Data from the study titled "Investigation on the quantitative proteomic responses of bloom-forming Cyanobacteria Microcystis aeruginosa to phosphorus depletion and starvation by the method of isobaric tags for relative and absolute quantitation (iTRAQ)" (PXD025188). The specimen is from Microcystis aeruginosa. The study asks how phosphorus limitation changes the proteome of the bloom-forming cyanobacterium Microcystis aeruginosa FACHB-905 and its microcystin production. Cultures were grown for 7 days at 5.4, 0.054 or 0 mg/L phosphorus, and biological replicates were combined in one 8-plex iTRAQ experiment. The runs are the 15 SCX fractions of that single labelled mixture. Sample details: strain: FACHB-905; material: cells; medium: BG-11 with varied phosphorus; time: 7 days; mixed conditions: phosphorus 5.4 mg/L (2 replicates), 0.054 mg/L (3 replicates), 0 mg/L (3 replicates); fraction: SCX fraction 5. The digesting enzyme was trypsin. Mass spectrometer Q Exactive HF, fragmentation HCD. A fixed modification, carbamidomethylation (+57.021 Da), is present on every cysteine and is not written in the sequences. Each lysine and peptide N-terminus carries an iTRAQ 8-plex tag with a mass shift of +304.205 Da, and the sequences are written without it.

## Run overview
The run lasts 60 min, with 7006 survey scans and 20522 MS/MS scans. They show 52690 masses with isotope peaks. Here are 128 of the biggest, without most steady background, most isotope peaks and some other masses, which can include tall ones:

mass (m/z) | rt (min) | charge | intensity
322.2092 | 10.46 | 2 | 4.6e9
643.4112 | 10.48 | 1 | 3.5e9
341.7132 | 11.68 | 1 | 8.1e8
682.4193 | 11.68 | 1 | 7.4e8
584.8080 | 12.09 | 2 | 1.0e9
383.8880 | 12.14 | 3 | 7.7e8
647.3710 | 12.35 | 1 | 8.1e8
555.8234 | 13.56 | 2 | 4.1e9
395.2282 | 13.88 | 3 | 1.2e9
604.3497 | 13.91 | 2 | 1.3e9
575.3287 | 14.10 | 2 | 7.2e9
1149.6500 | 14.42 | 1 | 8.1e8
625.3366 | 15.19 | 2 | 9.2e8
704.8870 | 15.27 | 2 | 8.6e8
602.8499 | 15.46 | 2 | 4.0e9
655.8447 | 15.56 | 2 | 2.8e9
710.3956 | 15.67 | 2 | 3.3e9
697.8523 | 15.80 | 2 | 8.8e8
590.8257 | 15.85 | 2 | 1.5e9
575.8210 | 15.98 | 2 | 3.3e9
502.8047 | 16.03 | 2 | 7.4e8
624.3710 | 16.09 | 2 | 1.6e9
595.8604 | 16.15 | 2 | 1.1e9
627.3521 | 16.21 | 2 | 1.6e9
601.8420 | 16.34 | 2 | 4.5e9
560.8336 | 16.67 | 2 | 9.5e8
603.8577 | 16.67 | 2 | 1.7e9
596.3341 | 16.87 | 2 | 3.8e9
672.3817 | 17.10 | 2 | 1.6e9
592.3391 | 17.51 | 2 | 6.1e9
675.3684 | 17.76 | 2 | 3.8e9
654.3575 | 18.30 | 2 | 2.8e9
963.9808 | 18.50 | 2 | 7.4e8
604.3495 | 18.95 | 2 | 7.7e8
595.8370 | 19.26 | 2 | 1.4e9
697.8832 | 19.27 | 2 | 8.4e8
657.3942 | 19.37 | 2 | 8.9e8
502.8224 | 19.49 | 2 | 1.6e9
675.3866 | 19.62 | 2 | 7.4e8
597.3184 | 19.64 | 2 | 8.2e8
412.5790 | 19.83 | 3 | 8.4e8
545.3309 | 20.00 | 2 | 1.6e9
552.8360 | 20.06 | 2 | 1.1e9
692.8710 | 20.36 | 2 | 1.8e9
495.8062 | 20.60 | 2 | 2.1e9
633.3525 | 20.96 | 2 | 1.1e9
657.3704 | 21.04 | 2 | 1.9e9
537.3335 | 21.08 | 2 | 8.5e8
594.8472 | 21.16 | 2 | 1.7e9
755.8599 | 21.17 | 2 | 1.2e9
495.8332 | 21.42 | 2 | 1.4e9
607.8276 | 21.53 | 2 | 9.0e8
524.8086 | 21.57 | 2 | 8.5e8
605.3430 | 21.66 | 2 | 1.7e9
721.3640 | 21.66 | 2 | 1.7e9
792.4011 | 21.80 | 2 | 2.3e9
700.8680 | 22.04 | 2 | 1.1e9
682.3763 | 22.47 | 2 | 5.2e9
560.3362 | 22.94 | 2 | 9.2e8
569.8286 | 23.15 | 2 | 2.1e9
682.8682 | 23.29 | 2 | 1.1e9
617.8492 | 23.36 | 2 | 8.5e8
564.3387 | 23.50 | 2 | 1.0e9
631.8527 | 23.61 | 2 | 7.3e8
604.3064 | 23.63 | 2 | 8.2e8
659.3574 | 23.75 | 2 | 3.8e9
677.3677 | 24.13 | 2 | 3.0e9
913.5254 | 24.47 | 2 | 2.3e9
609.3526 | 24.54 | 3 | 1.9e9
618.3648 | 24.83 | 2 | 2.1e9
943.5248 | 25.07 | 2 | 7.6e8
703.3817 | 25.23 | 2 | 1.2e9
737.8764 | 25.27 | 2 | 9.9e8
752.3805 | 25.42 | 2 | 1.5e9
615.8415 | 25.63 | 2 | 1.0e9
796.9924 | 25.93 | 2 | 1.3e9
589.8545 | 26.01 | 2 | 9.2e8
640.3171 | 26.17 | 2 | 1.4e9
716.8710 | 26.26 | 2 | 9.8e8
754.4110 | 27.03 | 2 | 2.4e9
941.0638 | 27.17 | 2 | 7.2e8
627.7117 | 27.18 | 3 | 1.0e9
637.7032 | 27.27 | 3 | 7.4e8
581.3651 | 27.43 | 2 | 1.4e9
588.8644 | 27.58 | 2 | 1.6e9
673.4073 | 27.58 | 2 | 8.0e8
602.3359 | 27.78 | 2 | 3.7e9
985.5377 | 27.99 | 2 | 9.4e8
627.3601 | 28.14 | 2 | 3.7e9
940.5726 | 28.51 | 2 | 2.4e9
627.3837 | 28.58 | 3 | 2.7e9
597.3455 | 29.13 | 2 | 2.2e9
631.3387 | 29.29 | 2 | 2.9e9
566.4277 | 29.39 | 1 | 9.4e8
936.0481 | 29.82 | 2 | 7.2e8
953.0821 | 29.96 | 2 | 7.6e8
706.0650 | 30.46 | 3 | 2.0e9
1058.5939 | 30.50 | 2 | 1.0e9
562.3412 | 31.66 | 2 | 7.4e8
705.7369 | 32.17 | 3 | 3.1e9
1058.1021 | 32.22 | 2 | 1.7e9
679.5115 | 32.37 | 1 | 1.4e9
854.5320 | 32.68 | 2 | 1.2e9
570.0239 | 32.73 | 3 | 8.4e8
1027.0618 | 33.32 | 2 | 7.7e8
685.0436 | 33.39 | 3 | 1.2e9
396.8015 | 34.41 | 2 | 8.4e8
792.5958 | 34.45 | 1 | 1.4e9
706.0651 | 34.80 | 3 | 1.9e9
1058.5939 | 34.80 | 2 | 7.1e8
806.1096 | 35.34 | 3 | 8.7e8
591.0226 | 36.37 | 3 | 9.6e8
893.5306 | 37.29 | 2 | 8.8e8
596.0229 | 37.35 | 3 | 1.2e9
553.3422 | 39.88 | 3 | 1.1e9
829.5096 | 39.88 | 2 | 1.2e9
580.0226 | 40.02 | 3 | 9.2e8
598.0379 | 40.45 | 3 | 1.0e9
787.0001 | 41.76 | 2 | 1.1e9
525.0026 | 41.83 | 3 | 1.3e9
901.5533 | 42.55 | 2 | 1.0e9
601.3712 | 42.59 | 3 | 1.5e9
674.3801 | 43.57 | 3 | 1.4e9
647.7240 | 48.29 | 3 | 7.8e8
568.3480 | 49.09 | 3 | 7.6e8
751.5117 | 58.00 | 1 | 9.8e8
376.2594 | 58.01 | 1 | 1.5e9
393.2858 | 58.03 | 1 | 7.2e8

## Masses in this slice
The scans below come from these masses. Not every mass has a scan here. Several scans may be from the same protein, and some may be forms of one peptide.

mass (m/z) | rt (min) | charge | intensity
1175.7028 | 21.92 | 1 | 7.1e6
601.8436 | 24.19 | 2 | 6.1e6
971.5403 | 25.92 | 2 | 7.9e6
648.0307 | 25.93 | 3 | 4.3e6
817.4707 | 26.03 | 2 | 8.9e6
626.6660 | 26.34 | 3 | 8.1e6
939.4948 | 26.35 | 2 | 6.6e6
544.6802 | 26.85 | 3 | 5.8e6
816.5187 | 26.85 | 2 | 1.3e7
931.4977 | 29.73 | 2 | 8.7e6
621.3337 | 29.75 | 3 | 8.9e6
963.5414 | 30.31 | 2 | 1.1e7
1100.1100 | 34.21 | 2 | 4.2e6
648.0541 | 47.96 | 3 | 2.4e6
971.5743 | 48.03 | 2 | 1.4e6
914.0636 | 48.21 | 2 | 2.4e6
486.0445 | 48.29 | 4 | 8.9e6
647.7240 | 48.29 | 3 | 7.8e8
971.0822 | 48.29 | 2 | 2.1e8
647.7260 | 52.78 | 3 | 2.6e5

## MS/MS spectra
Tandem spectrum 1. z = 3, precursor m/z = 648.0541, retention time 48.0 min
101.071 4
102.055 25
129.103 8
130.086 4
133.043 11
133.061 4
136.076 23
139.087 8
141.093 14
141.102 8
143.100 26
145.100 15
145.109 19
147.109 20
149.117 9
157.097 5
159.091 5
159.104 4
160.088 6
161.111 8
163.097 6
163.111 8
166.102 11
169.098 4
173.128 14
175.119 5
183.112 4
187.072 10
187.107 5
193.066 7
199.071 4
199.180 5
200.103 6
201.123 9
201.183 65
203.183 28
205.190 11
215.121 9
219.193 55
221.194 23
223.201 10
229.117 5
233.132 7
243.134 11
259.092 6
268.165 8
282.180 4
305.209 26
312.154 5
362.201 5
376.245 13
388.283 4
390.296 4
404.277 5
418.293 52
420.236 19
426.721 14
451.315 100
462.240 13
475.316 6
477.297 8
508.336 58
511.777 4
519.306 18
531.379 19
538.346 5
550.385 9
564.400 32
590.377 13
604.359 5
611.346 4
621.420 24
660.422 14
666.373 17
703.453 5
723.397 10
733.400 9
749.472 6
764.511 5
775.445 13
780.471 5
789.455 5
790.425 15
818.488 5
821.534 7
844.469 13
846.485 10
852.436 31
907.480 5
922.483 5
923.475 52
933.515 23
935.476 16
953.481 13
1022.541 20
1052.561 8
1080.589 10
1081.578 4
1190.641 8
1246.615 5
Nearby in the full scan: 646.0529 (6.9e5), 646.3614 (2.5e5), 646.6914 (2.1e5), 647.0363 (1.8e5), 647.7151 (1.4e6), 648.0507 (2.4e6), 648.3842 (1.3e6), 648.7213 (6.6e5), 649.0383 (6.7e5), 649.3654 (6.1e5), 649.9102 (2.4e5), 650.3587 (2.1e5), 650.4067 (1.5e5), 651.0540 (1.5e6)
Possible peptides: {"N[Deamidated]VFGEAVVSLLGK": 0.99}
Protein: Transketolase (MAE_61820, B0JKF0)
Explained peaks: y1 at 451.32; y2 at 508.34; y3 at 621.42; y5 at 821.53; b1 at 420.24; b2 at 519.31; b3 at 666.37; b4 at 723.40; b5 at 852.44; b6 at 923.48; b7 at 1022.54; Imm-E at 102.06; cleaved tag at 305.21

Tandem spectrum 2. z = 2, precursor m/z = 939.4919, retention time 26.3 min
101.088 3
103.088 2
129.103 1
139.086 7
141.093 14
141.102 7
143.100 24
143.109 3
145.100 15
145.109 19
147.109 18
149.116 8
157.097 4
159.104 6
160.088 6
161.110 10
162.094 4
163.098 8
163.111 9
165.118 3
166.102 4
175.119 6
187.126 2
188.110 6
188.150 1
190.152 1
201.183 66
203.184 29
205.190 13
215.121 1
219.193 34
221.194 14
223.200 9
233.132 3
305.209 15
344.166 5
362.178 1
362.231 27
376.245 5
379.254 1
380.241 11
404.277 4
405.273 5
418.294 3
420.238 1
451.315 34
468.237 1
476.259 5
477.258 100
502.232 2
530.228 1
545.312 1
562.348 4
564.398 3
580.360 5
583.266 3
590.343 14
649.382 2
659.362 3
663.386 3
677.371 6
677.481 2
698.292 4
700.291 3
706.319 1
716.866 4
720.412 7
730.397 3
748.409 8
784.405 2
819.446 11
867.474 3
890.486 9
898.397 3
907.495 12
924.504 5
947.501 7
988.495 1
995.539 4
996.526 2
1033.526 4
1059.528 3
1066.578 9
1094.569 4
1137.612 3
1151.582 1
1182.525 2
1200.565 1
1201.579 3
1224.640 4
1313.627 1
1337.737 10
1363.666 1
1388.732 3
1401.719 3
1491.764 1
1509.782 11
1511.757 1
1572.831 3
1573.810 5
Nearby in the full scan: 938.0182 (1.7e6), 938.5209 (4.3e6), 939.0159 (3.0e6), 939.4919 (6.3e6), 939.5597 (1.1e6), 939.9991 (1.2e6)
Possible peptides: {"GN[Deamidated]LSAAAGFGM[Oxidation]EK": 0.99}
Protein: Transketolase (MAE_61820, B0JKF0)
Explained peaks: y1 at 451.32; y2 at 580.36; y4 at 784.41; y6 at 988.50; y7 at 1059.53; y11 at 1401.72; b1 at 362.23; b2 at 477.26; b3 at 590.34; b4 at 677.37; b5 at 748.41; b6 at 819.45; b7 at 890.49; b8 at 947.50; b9 at 1094.57; b10 at 1151.58; y6-CH4SO at 924.50; y7-CH4SO at 995.54; y9-CH4SO at 1137.61; y10-CH4SO at 1224.64; b4-H2O at 659.36; b5-H2O at 730.40; b12-CH4SO at 1363.67; a3 at 562.35; a5 at 720.41; a9 at 1066.58; parent-CH4SO 2+ at 907.50; cleaved tag at 305.21

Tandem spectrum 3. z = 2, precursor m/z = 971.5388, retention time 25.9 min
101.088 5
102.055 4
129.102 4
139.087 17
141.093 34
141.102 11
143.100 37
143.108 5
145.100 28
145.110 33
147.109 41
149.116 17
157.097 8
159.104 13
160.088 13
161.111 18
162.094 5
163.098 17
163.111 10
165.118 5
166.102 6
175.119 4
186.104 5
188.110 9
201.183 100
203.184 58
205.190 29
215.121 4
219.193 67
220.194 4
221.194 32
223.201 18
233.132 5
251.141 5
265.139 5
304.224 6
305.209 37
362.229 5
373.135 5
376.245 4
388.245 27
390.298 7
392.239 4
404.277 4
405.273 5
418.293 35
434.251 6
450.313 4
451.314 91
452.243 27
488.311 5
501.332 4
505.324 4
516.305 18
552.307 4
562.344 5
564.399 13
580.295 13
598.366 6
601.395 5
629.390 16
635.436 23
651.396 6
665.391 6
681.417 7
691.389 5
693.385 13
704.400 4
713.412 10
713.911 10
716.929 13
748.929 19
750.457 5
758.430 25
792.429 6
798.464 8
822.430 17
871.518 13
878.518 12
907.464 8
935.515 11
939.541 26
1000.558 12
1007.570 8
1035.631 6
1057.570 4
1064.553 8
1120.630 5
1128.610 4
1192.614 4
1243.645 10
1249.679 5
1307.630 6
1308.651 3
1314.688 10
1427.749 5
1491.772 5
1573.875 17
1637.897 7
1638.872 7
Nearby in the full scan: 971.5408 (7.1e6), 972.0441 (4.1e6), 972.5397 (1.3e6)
Possible peptides: {"M[Oxidation]QIEIQ[Deamidated]GADAIK": 0.99}
Protein: Uncharacterized protein (MAE_39880, B0JQU1)
Explained peaks: y1 at 451.31; y2 at 564.40; y3 at 635.44; y4 at 750.46; y6 at 878.52; y7 at 1007.57; y8 at 1120.63; y9 at 1249.68; b1 at 452.24; b2 at 580.30; b3 at 693.39; b4 at 822.43; b5 at 935.52; b6 at 1064.55; b8 at 1192.61; b9 at 1307.63; b11 at 1491.77; b2-CH4SO at 516.31; b3-CH4SO at 629.39; b4-CH4SO at 758.43; b5-CH4SO at 871.52; b6-CH4SO at 1000.56; b7-CH4SO at 1057.57; b8-CH4SO at 1128.61; b9-CH4SO at 1243.65; b11-CH4SO at 1427.75; a2 at 552.31; a3 at 665.39; parent-CH4SO 2+ at 939.54; Imm-E at 102.06; cleaved tag at 305.21

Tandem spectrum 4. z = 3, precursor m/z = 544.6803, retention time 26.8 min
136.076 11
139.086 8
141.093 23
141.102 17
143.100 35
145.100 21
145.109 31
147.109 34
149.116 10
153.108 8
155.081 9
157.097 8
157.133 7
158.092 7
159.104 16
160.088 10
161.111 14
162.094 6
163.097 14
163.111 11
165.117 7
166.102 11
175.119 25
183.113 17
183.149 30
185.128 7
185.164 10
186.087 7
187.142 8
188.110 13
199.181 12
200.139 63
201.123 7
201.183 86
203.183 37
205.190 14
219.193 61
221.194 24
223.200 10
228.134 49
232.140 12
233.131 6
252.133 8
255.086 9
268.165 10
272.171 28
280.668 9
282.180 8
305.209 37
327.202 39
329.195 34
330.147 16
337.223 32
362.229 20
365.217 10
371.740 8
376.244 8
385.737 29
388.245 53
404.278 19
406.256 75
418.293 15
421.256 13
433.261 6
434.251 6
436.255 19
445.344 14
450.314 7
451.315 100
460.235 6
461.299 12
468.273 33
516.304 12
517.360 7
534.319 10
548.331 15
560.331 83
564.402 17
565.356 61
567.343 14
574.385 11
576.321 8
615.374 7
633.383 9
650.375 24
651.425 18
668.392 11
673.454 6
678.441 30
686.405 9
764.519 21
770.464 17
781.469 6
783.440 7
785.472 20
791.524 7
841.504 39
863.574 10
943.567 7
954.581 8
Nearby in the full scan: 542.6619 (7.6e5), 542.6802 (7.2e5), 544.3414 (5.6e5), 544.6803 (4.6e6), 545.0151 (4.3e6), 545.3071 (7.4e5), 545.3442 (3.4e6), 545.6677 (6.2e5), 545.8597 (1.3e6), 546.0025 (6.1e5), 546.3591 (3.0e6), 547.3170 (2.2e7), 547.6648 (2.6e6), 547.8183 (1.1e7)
Possible peptides: {"TPGPIAIINK": 0.99}
Protein: Transketolase (MAE_61820, B0JKF0)
Explained peaks: y1 at 451.32; y2 at 565.36; y3 at 678.44; y4 at 791.52; b1 at 406.26; b3 at 560.33; b5 at 770.46; b6 at 841.50; b7 at 954.58; y2-NH3 at 548.33; PGP internal at 252.13; GPI internal at 268.17; PIA internal at 282.18; PGPI internal at 365.22; PGPIA internal at 436.26; cleaved tag at 305.21

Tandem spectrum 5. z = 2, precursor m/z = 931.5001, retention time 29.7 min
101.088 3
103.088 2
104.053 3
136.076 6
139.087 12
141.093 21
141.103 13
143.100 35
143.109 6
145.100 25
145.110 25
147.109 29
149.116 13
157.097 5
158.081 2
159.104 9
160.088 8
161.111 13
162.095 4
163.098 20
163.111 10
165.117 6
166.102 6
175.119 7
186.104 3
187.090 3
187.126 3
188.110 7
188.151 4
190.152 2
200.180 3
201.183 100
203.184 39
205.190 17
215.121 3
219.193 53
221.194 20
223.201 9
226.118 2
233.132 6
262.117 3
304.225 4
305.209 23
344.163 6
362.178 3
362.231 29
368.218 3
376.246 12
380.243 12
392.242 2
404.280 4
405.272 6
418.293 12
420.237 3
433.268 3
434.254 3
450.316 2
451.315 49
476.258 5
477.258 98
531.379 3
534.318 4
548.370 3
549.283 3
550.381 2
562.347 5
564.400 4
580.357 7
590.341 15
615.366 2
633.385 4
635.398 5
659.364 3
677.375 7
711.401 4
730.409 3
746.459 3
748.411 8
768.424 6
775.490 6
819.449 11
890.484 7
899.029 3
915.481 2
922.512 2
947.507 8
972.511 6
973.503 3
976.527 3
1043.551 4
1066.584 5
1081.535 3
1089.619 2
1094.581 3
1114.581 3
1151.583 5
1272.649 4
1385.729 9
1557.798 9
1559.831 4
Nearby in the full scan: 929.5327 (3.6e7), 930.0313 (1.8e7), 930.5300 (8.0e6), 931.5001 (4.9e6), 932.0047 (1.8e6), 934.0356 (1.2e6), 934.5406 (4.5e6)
Relative to scan 2, the neutral mass is about 15.98 Da lighter. Recurring here: that scan's b5, b6, b7, b8, b9, b10, y1 and y2. Shifted by that mass: scan 2's y4 to 768.42, y6 to 972.51, y7 to 1043.55, y11 to 1385.73.
Possible peptides: {"GN[Deamidated]LSAAAGFGMEK": 0.99}
Protein: Transketolase (MAE_61820, B0JKF0)
Explained peaks: y1 at 451.32; y2 at 580.36; y3 at 711.40; y4 at 768.42; y5 at 915.48; y6 at 972.51; y7 at 1043.55; y8 at 1114.58; y10 at 1272.65; y11 at 1385.73; b1 at 362.23; b2 at 477.26; b3 at 590.34; b4 at 677.38; b5 at 748.41; b6 at 819.45; b7 at 890.48; b8 at 947.51; b9 at 1094.58; b10 at 1151.58; y8-NH3 2+ at 549.28; b4-H2O at 659.36; b5-H2O at 730.41; a3 at 562.35; a9 at 1066.58; GFG internal at 262.12; Imm-M at 104.05; cleaved tag at 305.21

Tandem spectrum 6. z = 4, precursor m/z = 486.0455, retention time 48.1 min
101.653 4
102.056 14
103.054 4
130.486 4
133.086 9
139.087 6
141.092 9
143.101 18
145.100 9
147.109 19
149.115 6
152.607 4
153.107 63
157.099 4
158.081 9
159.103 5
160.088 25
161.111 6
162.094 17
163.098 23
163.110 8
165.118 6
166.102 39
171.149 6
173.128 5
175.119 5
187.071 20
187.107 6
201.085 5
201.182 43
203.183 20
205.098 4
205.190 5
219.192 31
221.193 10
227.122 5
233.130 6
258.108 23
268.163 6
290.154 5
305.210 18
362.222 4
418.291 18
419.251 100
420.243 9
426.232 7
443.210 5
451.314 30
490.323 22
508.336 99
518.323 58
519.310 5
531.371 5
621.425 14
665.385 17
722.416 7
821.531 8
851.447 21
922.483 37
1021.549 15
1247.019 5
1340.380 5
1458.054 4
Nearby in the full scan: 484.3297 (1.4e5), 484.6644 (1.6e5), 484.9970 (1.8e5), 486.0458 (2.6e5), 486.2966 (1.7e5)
Against scan 1, this peptide measures about 0.99 Da lighter. Shared peaks include scan 1's y1, y2 and y5. Moved by the same mass: that scan's b1 to 419.25, b2 to 518.32, b3 to 665.39, b5 to 851.45, b6 to 922.48.
Possible peptides: {"NVFGEAVVSLLGK": 0.99}
Protein: Transketolase (MAE_61820, B0JKF0)
Explained peaks: y1 at 451.31; y2 at 508.34; y5 at 821.53; b1 at 419.25; b2 at 518.32; b3 at 665.39; b5 at 851.45; b6 at 922.48; b7 at 1021.55; a2 at 490.32; GE internal at 187.07; VS internal at 187.11; EA internal at 201.09; GEA internal at 258.11; Imm-E at 102.06; cleaved tag at 305.21

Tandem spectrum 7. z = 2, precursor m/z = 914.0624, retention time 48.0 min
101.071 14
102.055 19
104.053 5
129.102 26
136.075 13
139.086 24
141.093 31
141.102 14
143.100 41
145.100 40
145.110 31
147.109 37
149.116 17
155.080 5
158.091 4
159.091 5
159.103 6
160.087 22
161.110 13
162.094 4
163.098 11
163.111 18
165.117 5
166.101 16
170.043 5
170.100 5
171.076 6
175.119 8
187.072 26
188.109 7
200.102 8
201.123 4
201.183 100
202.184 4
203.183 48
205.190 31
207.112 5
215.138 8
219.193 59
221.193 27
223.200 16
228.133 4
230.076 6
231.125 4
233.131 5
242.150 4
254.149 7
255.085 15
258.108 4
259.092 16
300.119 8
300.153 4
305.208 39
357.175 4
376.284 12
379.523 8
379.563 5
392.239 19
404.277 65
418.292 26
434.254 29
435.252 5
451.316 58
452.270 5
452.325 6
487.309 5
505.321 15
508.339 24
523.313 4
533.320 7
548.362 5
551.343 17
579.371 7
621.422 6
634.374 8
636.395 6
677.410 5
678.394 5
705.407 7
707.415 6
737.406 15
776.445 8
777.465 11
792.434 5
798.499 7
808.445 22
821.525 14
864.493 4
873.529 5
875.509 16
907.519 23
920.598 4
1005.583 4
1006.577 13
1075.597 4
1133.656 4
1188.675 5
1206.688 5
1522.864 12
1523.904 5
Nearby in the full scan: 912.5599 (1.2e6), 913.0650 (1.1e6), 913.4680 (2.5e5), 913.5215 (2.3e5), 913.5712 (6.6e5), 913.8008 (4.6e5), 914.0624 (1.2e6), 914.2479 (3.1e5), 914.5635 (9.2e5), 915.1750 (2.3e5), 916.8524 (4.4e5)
Against scan 6, the neutral mass is about 114.04 Da lighter. Recurring here: scan 6's y1, y2 and y5. Moved by the same mass: scan 6's b2 to 404.28 (b1 here), b3 to 551.34 (b2 here), b5 to 737.41 (b4 here), b6 to 808.45 (b5 here), b7 to 907.52 (b6 here).
Possible peptides: {"VFGEAVVSLLGK": 0.99}
Protein: Transketolase (MAE_61820, B0JKF0)
Explained peaks: y1 at 451.32; y2 at 508.34; y3 at 621.42; y5 at 821.53; y6 at 920.60; b1 at 404.28; b2 at 551.34; b4 at 737.41; b5 at 808.45; b6 at 907.52; b7 at 1006.58; b9 at 1206.69; b8-H2O at 1075.60; b9-H2O at 1188.68; a1 at 376.28; Imm-E at 102.06; cleaved tag at 305.21

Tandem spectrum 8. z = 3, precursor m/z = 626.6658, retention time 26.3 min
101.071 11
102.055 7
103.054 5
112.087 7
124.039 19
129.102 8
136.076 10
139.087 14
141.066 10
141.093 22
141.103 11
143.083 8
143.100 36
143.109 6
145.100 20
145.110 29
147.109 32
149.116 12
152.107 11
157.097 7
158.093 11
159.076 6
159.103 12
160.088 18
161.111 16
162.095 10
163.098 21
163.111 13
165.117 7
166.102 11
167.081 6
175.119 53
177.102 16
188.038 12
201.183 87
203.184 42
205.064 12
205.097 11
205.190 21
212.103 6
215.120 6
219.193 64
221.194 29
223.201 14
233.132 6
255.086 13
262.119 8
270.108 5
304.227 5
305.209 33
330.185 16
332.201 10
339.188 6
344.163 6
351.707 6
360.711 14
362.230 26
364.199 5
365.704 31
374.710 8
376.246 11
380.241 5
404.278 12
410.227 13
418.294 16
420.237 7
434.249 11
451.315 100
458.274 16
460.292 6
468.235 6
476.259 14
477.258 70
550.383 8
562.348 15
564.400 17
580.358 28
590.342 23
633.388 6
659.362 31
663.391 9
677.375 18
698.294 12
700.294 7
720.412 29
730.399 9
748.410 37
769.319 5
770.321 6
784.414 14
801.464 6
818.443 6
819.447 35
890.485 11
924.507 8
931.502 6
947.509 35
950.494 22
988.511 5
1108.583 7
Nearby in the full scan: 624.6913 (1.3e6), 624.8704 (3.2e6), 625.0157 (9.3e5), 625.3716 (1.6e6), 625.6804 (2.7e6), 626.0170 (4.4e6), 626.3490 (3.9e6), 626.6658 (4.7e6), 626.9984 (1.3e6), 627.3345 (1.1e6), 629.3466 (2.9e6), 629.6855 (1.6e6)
The same neutral mass as scan 2, in a different charge state and at about the same time. Recurring here: that scan's b5, b6, b7, b8, y1, y2, y4 and y6.
Possible peptides: {"GN[Deamidated]LSAAAGFGM[Oxidation]EK": 0.99}
Protein: Transketolase (MAE_61820, B0JKF0)
Explained peaks: y1 at 451.32; y2 at 580.36; y3 2+ at 364.20; y4 at 784.41; y6 at 988.51; b1 at 362.23; b2 at 477.26; b3 at 590.34; b4 at 677.38; b5 at 748.41; b6 at 819.45; b7 at 890.49; b8 at 947.51; y3-CH4SO at 663.39; y3-CH4SO 2+ at 332.20; y6-CH4SO at 924.51; b4-H2O at 659.36; b5-H2O at 730.40; a3 at 562.35; a5 at 720.41; GFG internal at 262.12; Imm-E at 102.06; cleaved tag at 305.21

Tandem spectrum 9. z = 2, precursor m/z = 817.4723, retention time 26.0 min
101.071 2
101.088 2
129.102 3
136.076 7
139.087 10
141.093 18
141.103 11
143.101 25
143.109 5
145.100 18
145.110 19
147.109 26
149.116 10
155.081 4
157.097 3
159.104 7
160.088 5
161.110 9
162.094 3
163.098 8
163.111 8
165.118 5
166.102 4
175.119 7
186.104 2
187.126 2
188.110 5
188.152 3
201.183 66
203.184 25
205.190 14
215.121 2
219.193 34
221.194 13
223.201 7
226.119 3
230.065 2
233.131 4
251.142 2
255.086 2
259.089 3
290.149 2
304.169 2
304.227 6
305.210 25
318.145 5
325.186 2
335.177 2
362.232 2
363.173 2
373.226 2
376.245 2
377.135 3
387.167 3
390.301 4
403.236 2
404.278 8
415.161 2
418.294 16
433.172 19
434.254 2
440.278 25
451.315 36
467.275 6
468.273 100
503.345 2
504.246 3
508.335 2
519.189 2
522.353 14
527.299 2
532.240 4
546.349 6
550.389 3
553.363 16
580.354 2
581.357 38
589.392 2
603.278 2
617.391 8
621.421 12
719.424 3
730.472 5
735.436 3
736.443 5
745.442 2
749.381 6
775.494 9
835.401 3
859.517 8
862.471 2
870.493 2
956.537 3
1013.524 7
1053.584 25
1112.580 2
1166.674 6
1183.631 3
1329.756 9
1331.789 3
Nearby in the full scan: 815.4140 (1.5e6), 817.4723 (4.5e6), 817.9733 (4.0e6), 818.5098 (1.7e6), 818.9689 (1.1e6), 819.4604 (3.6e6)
Possible peptides: {"YLPGYDVAK": 0.99}
Protein: Transketolase (MAE_61820, B0JKF0)
Explained peaks: y1 at 451.32; y2 at 522.35; y3 at 621.42; y4 at 736.44; y6 at 956.54; y7 at 1053.58; y7 2+ at 527.30; y8 at 1166.67; b1 at 468.27; b2 at 581.36; b4 at 735.44; b6 at 1013.52; b7 at 1112.58; b8 at 1183.63; y4-NH3 at 719.42; a1 at 440.28; a2 at 553.36; PGY internal at 318.15; PGYD internal at 433.17; PGYDV internal at 532.24; PGYDVA internal at 603.28; Imm-Y at 136.08; cleaved tag at 305.21

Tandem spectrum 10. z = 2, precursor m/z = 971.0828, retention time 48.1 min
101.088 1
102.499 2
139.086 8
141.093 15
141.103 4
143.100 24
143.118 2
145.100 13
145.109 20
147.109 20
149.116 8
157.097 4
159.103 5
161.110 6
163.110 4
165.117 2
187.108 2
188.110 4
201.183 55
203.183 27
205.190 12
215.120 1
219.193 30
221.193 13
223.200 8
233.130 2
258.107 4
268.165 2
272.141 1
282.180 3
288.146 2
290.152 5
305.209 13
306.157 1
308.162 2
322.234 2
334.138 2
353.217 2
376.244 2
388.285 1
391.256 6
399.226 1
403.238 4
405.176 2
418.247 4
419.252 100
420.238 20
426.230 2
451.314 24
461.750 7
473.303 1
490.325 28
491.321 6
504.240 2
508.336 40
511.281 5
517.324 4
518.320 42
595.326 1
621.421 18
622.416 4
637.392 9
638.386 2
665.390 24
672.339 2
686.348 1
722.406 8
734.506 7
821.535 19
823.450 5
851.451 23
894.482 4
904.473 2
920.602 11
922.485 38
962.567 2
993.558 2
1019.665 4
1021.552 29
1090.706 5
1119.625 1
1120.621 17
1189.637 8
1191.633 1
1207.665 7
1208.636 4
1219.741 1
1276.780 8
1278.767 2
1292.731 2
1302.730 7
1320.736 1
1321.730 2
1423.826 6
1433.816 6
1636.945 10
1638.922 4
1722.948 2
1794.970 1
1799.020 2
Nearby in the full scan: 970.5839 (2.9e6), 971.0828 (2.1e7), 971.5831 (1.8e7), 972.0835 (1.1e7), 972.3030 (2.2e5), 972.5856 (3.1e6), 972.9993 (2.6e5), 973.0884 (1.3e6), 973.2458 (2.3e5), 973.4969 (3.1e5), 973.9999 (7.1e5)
Same neutral mass as scan 6, at another charge and at about the same time. The peaks in common include that scan's b2, b3, b5, b6, b7, y1, y2 and y5.
Possible peptides: {"NVFGEAVVSLLGK": 0.99}
Protein: Transketolase (MAE_61820, B0JKF0)
Explained peaks: y1 at 451.31; y2 at 508.34; y3 at 621.42; y4 at 734.51; y5 at 821.54; y6 at 920.60; y7 at 1019.67; y8 at 1090.71; y9 at 1219.74; y10 at 1276.78; y11 at 1423.83; b1 at 419.25; b2 at 518.32; b3 at 665.39; b4 at 722.41; b5 at 851.45; b6 at 922.49; b7 at 1021.55; b8 at 1120.62; b9 at 1207.67; b10 at 1320.74; b11 at 1433.82; b6-H2O at 904.47; b9-H2O at 1189.64; b10-H2O at 1302.73; a1 at 391.26; a2 at 490.33; a3 at 637.39; a5 at 823.45; a7 at 993.56; parent-NH3 2+ at 962.57; VS internal at 187.11; GEA internal at 258.11; FGE internal at 334.14; FGEA internal at 405.18; cleaved tag at 305.21; b10 13C at 1321.73

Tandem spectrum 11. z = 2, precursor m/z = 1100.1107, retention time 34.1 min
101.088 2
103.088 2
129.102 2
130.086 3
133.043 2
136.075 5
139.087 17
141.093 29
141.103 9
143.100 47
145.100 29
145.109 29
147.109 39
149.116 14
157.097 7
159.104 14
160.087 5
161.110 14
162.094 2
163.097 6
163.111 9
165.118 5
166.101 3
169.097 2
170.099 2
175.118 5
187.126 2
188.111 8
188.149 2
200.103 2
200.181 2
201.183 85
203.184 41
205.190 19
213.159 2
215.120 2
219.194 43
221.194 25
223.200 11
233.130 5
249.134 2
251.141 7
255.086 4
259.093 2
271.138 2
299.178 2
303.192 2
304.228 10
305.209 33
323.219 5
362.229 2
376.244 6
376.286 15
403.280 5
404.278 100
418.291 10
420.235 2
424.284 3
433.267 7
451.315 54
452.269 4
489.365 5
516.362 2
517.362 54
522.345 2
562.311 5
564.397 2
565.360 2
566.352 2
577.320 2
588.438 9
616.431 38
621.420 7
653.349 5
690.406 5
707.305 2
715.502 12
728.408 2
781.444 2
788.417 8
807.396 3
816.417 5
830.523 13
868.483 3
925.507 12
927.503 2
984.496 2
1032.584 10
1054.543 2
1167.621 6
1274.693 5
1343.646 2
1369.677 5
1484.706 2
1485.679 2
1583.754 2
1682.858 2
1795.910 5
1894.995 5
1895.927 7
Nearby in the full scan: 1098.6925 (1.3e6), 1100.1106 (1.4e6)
Possible peptides: {"VLVVDSDLEGSCGLK": 0.99}
Protein: Transketolase (MAE_61820, B0JKF0)
Explained peaks: y1 at 451.32; y2 at 564.40; y3 at 621.42; y4 at 781.44; y5 at 868.48; y6 at 925.51; y7 at 1054.54; y8 at 1167.62; y10 at 1369.68; y11 at 1484.71; y12 at 1583.75; y13 at 1682.86; y14 at 1795.91; b1 at 404.28; b2 at 517.36; b3 at 616.43; b4 at 715.50; b5 at 830.52; b7 at 1032.58; b9 at 1274.69; a1 at 376.29; a2 at 489.37; a3 at 588.44; Imm-C(cam) at 133.04; cleaved tag at 305.21

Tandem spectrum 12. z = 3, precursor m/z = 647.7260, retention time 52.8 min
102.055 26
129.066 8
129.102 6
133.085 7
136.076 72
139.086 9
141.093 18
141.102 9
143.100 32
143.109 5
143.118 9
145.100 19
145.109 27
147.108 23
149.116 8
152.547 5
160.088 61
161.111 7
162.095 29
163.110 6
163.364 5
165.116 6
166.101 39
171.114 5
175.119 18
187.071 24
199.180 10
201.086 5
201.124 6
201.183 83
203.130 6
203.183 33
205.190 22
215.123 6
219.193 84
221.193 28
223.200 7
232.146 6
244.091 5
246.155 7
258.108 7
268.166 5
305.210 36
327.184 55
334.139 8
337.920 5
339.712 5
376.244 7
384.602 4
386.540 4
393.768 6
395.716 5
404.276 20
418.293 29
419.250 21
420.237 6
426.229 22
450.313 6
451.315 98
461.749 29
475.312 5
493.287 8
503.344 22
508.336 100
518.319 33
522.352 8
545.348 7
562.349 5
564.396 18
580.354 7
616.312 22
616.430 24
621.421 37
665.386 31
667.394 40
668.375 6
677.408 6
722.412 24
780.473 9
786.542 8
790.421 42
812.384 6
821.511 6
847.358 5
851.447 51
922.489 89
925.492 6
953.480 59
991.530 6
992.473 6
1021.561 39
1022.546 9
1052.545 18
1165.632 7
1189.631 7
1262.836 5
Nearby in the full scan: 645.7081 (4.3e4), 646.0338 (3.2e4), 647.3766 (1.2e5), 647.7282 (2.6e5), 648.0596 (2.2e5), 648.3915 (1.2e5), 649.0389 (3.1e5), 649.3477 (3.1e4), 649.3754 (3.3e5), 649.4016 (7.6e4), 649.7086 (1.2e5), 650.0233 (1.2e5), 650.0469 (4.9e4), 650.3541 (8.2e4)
Same neutral mass as scan 6, at another charge, but 5 min later. Recurring here: that scan's b1, b2, b3, b5, b6, b7, y1 and y2.
Possible peptides: {"NVFGEAVVSLLGK": 0.99}
Protein: Transketolase (MAE_61820, B0JKF0)
Explained peaks: y1 at 451.32; y2 at 508.34; y3 at 621.42; b1 at 419.25; b2 at 518.32; b3 at 665.39; b4 at 722.41; b5 at 851.45; b6 at 922.49; b7 at 1021.56; y2-NH3 2+ at 246.16; b9-H2O at 1189.63; GEA internal at 258.11; FGE internal at 334.14; Imm-E at 102.06; cleaved tag at 305.21

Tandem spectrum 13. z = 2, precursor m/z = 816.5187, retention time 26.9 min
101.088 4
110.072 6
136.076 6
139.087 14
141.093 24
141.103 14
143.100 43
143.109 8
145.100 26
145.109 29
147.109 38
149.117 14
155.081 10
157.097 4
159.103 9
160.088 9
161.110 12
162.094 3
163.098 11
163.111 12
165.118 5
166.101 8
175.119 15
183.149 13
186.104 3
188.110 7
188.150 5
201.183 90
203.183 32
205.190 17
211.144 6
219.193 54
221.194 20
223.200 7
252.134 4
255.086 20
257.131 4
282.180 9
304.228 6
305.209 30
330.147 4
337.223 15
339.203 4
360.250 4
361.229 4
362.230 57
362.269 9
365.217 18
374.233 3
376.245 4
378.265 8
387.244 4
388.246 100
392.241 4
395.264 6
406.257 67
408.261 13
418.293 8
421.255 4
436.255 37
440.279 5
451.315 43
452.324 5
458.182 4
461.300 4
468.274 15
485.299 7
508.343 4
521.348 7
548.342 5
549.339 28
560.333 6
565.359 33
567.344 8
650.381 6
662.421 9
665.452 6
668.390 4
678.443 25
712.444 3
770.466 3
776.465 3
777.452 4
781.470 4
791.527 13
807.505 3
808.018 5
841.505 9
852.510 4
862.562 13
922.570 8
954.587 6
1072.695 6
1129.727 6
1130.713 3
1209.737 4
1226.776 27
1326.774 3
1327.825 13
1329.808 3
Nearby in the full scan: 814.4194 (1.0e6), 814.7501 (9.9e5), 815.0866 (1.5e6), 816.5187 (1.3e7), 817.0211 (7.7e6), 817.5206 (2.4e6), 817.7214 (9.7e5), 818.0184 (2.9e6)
The same neutral mass as scan 4, in a different charge state and at about the same time. The peaks in common include that scan's b3, b5, b6, b7, y1, y2, y3 and y4.
Possible peptides: {"TPGPIAIINK": 0.99}
Protein: Transketolase (MAE_61820, B0JKF0)
Explained peaks: y1 at 451.32; y2 at 565.36; y3 at 678.44; y4 at 791.53; y5 at 862.56; y7 at 1072.70; y8 at 1129.73; y9 at 1226.78; b1 at 406.26; b3 at 560.33; b5 at 770.47; b6 at 841.51; b7 at 954.59; y9-NH3 at 1209.74; b2-H2O at 485.30; a1 at 378.27; parent-H2O 2+ at 807.51; PGP internal at 252.13; PIA internal at 282.18; GPIA internal at 339.20; PGPI internal at 365.22; PIAI internal at 395.26; PGPIA internal at 436.26; PIAII internal at 508.34; PGPIAI internal at 549.34; cleaved tag at 305.21

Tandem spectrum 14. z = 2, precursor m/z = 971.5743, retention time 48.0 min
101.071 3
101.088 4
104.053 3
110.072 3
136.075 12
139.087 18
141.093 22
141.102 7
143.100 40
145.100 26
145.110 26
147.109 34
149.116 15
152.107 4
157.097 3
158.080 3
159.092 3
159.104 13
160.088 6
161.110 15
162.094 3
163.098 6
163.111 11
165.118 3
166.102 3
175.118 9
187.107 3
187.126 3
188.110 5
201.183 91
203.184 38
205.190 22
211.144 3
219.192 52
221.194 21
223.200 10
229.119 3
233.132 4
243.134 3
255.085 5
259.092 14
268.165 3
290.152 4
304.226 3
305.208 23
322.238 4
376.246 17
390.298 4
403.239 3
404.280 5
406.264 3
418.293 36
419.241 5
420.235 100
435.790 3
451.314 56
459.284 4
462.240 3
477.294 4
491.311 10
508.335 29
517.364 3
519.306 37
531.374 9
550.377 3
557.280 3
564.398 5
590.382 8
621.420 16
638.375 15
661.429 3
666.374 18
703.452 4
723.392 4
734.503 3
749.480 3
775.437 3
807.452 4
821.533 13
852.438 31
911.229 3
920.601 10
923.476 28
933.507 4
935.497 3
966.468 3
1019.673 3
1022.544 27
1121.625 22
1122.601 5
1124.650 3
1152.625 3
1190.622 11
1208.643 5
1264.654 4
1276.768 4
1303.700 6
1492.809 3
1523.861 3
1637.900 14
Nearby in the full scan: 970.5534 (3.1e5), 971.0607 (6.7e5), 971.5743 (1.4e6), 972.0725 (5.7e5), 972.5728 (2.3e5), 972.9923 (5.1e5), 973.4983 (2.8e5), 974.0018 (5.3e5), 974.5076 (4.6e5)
The same neutral mass as scan 1, at another charge and at about the same time. Shared peaks include that scan's b4, b5, b6, b7, y1, y2, y3 and y5.
Possible peptides: {"N[Deamidated]VFGEAVVSLLGK": 0.99}
Protein: Transketolase (MAE_61820, B0JKF0)
Explained peaks: y1 at 451.31; y2 at 508.34; y3 at 621.42; y4 at 734.50; y5 at 821.53; y6 at 920.60; y7 at 1019.67; y10 at 1276.77; b1 at 420.24; b2 at 519.31; b3 at 666.37; b4 at 723.39; b5 at 852.44; b6 at 923.48; b7 at 1022.54; b8 at 1121.63; b9 at 1208.64; b9-H2O at 1190.62; b10-H2O at 1303.70; a2 at 491.31; a3 at 638.38; cleaved tag at 305.21

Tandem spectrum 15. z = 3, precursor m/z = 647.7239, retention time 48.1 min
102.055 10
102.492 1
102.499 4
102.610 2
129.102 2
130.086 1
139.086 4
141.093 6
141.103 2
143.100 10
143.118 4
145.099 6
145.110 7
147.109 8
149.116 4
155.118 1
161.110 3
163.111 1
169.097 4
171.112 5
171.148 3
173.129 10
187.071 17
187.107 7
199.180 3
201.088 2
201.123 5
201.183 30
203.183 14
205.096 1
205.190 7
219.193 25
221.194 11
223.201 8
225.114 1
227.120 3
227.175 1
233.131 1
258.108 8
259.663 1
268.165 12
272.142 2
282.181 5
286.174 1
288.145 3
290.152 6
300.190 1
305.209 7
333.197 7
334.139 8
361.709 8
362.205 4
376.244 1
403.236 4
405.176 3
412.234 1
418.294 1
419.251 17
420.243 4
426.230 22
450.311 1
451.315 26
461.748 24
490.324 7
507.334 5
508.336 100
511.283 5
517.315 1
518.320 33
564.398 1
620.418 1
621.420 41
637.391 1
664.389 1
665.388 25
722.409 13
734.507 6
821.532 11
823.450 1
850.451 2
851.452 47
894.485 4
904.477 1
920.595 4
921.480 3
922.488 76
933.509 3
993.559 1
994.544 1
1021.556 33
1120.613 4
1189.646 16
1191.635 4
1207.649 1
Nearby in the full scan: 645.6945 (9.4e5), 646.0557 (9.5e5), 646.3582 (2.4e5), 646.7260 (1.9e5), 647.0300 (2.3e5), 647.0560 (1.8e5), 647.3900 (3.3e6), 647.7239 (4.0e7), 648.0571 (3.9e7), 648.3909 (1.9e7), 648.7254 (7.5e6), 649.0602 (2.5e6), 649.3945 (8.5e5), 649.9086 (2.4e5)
Same neutral mass as scan 10, at another charge and at about the same time. Shared peaks include scan 10's b8, b9, y1, y2, y3, y4, y5 and y6.
Possible peptides: {"NVFGEAVVSLLGK": 0.99}
Protein: Transketolase (MAE_61820, B0JKF0)
Explained peaks: y1 at 451.32; y2 at 508.34; y3 at 621.42; y4 at 734.51; y5 at 821.53; y6 at 920.60; b1 at 419.25; b2 at 518.32; b3 at 665.39; b4 at 722.41; b5 at 851.45; b6 at 922.49; b7 at 1021.56; b8 at 1120.61; b9 at 1207.65; b6-H2O at 904.48; b9-H2O at 1189.65; a2 at 490.32; a3 at 637.39; a5 at 823.45; a7 at 993.56; AV-CO internal at 143.12; VS-H2O internal at 169.10; AV internal at 171.11; SL-CO internal at 173.13; GE internal at 187.07; VS internal at 187.11; LL-CO internal at 199.18; SL internal at 201.12; FG internal at 205.10; LL internal at 227.18; GEA internal at 258.11; VVS-H2O internal at 268.17; VSL-H2O internal at 282.18; VVS internal at 286.17; VSL internal at 300.19; FGE internal at 334.14; FGEA internal at 405.18; Imm-E at 102.06; cleaved tag at 305.21

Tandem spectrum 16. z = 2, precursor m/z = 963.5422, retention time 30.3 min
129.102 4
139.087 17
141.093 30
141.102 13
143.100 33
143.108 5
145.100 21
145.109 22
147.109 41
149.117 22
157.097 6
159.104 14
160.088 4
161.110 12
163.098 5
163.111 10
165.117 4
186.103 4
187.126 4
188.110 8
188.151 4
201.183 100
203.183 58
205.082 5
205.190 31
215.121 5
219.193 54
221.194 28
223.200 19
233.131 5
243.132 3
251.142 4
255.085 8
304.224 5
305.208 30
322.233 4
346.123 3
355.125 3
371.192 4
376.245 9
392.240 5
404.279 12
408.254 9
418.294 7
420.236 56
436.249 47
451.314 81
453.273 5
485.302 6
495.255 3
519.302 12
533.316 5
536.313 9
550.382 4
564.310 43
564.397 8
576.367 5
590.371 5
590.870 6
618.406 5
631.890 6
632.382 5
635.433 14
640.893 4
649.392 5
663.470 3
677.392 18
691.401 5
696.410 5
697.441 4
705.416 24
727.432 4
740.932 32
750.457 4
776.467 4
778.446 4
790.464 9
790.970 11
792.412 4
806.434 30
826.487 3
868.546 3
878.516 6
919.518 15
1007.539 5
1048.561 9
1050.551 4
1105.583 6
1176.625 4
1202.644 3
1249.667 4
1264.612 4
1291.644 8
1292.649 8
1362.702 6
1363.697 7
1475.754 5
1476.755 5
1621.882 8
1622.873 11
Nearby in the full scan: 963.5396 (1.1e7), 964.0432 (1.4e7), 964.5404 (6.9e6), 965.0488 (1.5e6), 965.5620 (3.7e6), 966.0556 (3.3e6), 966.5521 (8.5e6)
Against scan 3, this peptide measures about 15.99 Da lighter. Shared peaks include that scan's y1, y2, y3, y4, y6 and y9. Shifted by that mass: that scan's b1 to 436.25, b2 to 564.31, b3 to 677.39, b4 to 806.43, b5 to 919.52.
Possible peptides: {"MQIEIQ[Deamidated]GADAIK": 0.99}
Protein: Uncharacterized protein (MAE_39880, B0JQU1)
Explained peaks: y1 at 451.31; y2 at 564.40; y3 at 635.43; y4 at 750.46; y6 at 878.52; y9 at 1249.67; b1 at 436.25; b2 at 564.31; b3 at 677.39; b4 at 806.43; b5 at 919.52; b6 at 1048.56; b7 at 1105.58; b8 at 1176.63; b9 at 1291.64; b10 at 1362.70; b11 at 1475.75; y3-NH3 at 618.41; a1 at 408.25; a2 at 536.31; a3 at 649.39; QIE internal at 371.19; cleaved tag at 305.21; b9 13C at 1292.65; b10 13C at 1363.70; b11 13C at 1476.76

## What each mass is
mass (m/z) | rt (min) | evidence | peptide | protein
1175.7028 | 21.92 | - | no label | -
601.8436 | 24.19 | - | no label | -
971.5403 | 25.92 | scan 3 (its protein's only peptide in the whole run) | M[Oxidation]QIEIQ[Deamidated]GADAIK | Uncharacterized protein (B0JQU1) (rests on one peptide)
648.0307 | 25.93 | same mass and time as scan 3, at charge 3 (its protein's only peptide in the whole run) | M[Oxidation]QIEIQ[Deamidated]GADAIK | Uncharacterized protein (B0JQU1) (rests on one peptide)
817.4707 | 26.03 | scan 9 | YLPGYDVAK | Transketolase (B0JKF0)
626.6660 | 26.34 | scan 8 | GN[Deamidated]LSAAAGFGM[Oxidation]EK | Transketolase (B0JKF0)
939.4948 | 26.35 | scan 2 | GN[Deamidated]LSAAAGFGM[Oxidation]EK | Transketolase (B0JKF0)
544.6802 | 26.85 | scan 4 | TPGPIAIINK | Transketolase (B0JKF0)
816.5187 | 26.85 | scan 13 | TPGPIAIINK | Transketolase (B0JKF0)
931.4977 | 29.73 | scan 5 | GN[Deamidated]LSAAAGFGMEK | Transketolase (B0JKF0)
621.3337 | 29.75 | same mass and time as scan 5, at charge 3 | GN[Deamidated]LSAAAGFGMEK | Transketolase (B0JKF0)
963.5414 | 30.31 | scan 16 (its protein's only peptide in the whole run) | MQIEIQ[Deamidated]GADAIK | Uncharacterized protein (B0JQU1) (rests on one peptide)
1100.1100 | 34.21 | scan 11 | VLVVDSDLEGSCGLK | Transketolase (B0JKF0)
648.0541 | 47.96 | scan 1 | N[Deamidated]VFGEAVVSLLGK | Transketolase (B0JKF0)
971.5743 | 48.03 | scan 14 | N[Deamidated]VFGEAVVSLLGK | Transketolase (B0JKF0)
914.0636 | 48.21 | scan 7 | VFGEAVVSLLGK | Transketolase (B0JKF0)
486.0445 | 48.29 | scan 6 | NVFGEAVVSLLGK | Transketolase (B0JKF0)
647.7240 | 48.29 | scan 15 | NVFGEAVVSLLGK | Transketolase (B0JKF0)
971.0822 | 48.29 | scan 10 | NVFGEAVVSLLGK | Transketolase (B0JKF0)
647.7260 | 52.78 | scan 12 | NVFGEAVVSLLGK | Transketolase (B0JKF0)

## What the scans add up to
- Scans 1, 2, 4, 5, 6, 7, 8, 9, 10, 11, 12, 13, 14 and 15: 6 peptides of Transketolase (MAE_61820, B0JKF0). These scans cover residues 206-214, 244-253, 318-330, 340-354 and 373-385 of its 633 residues.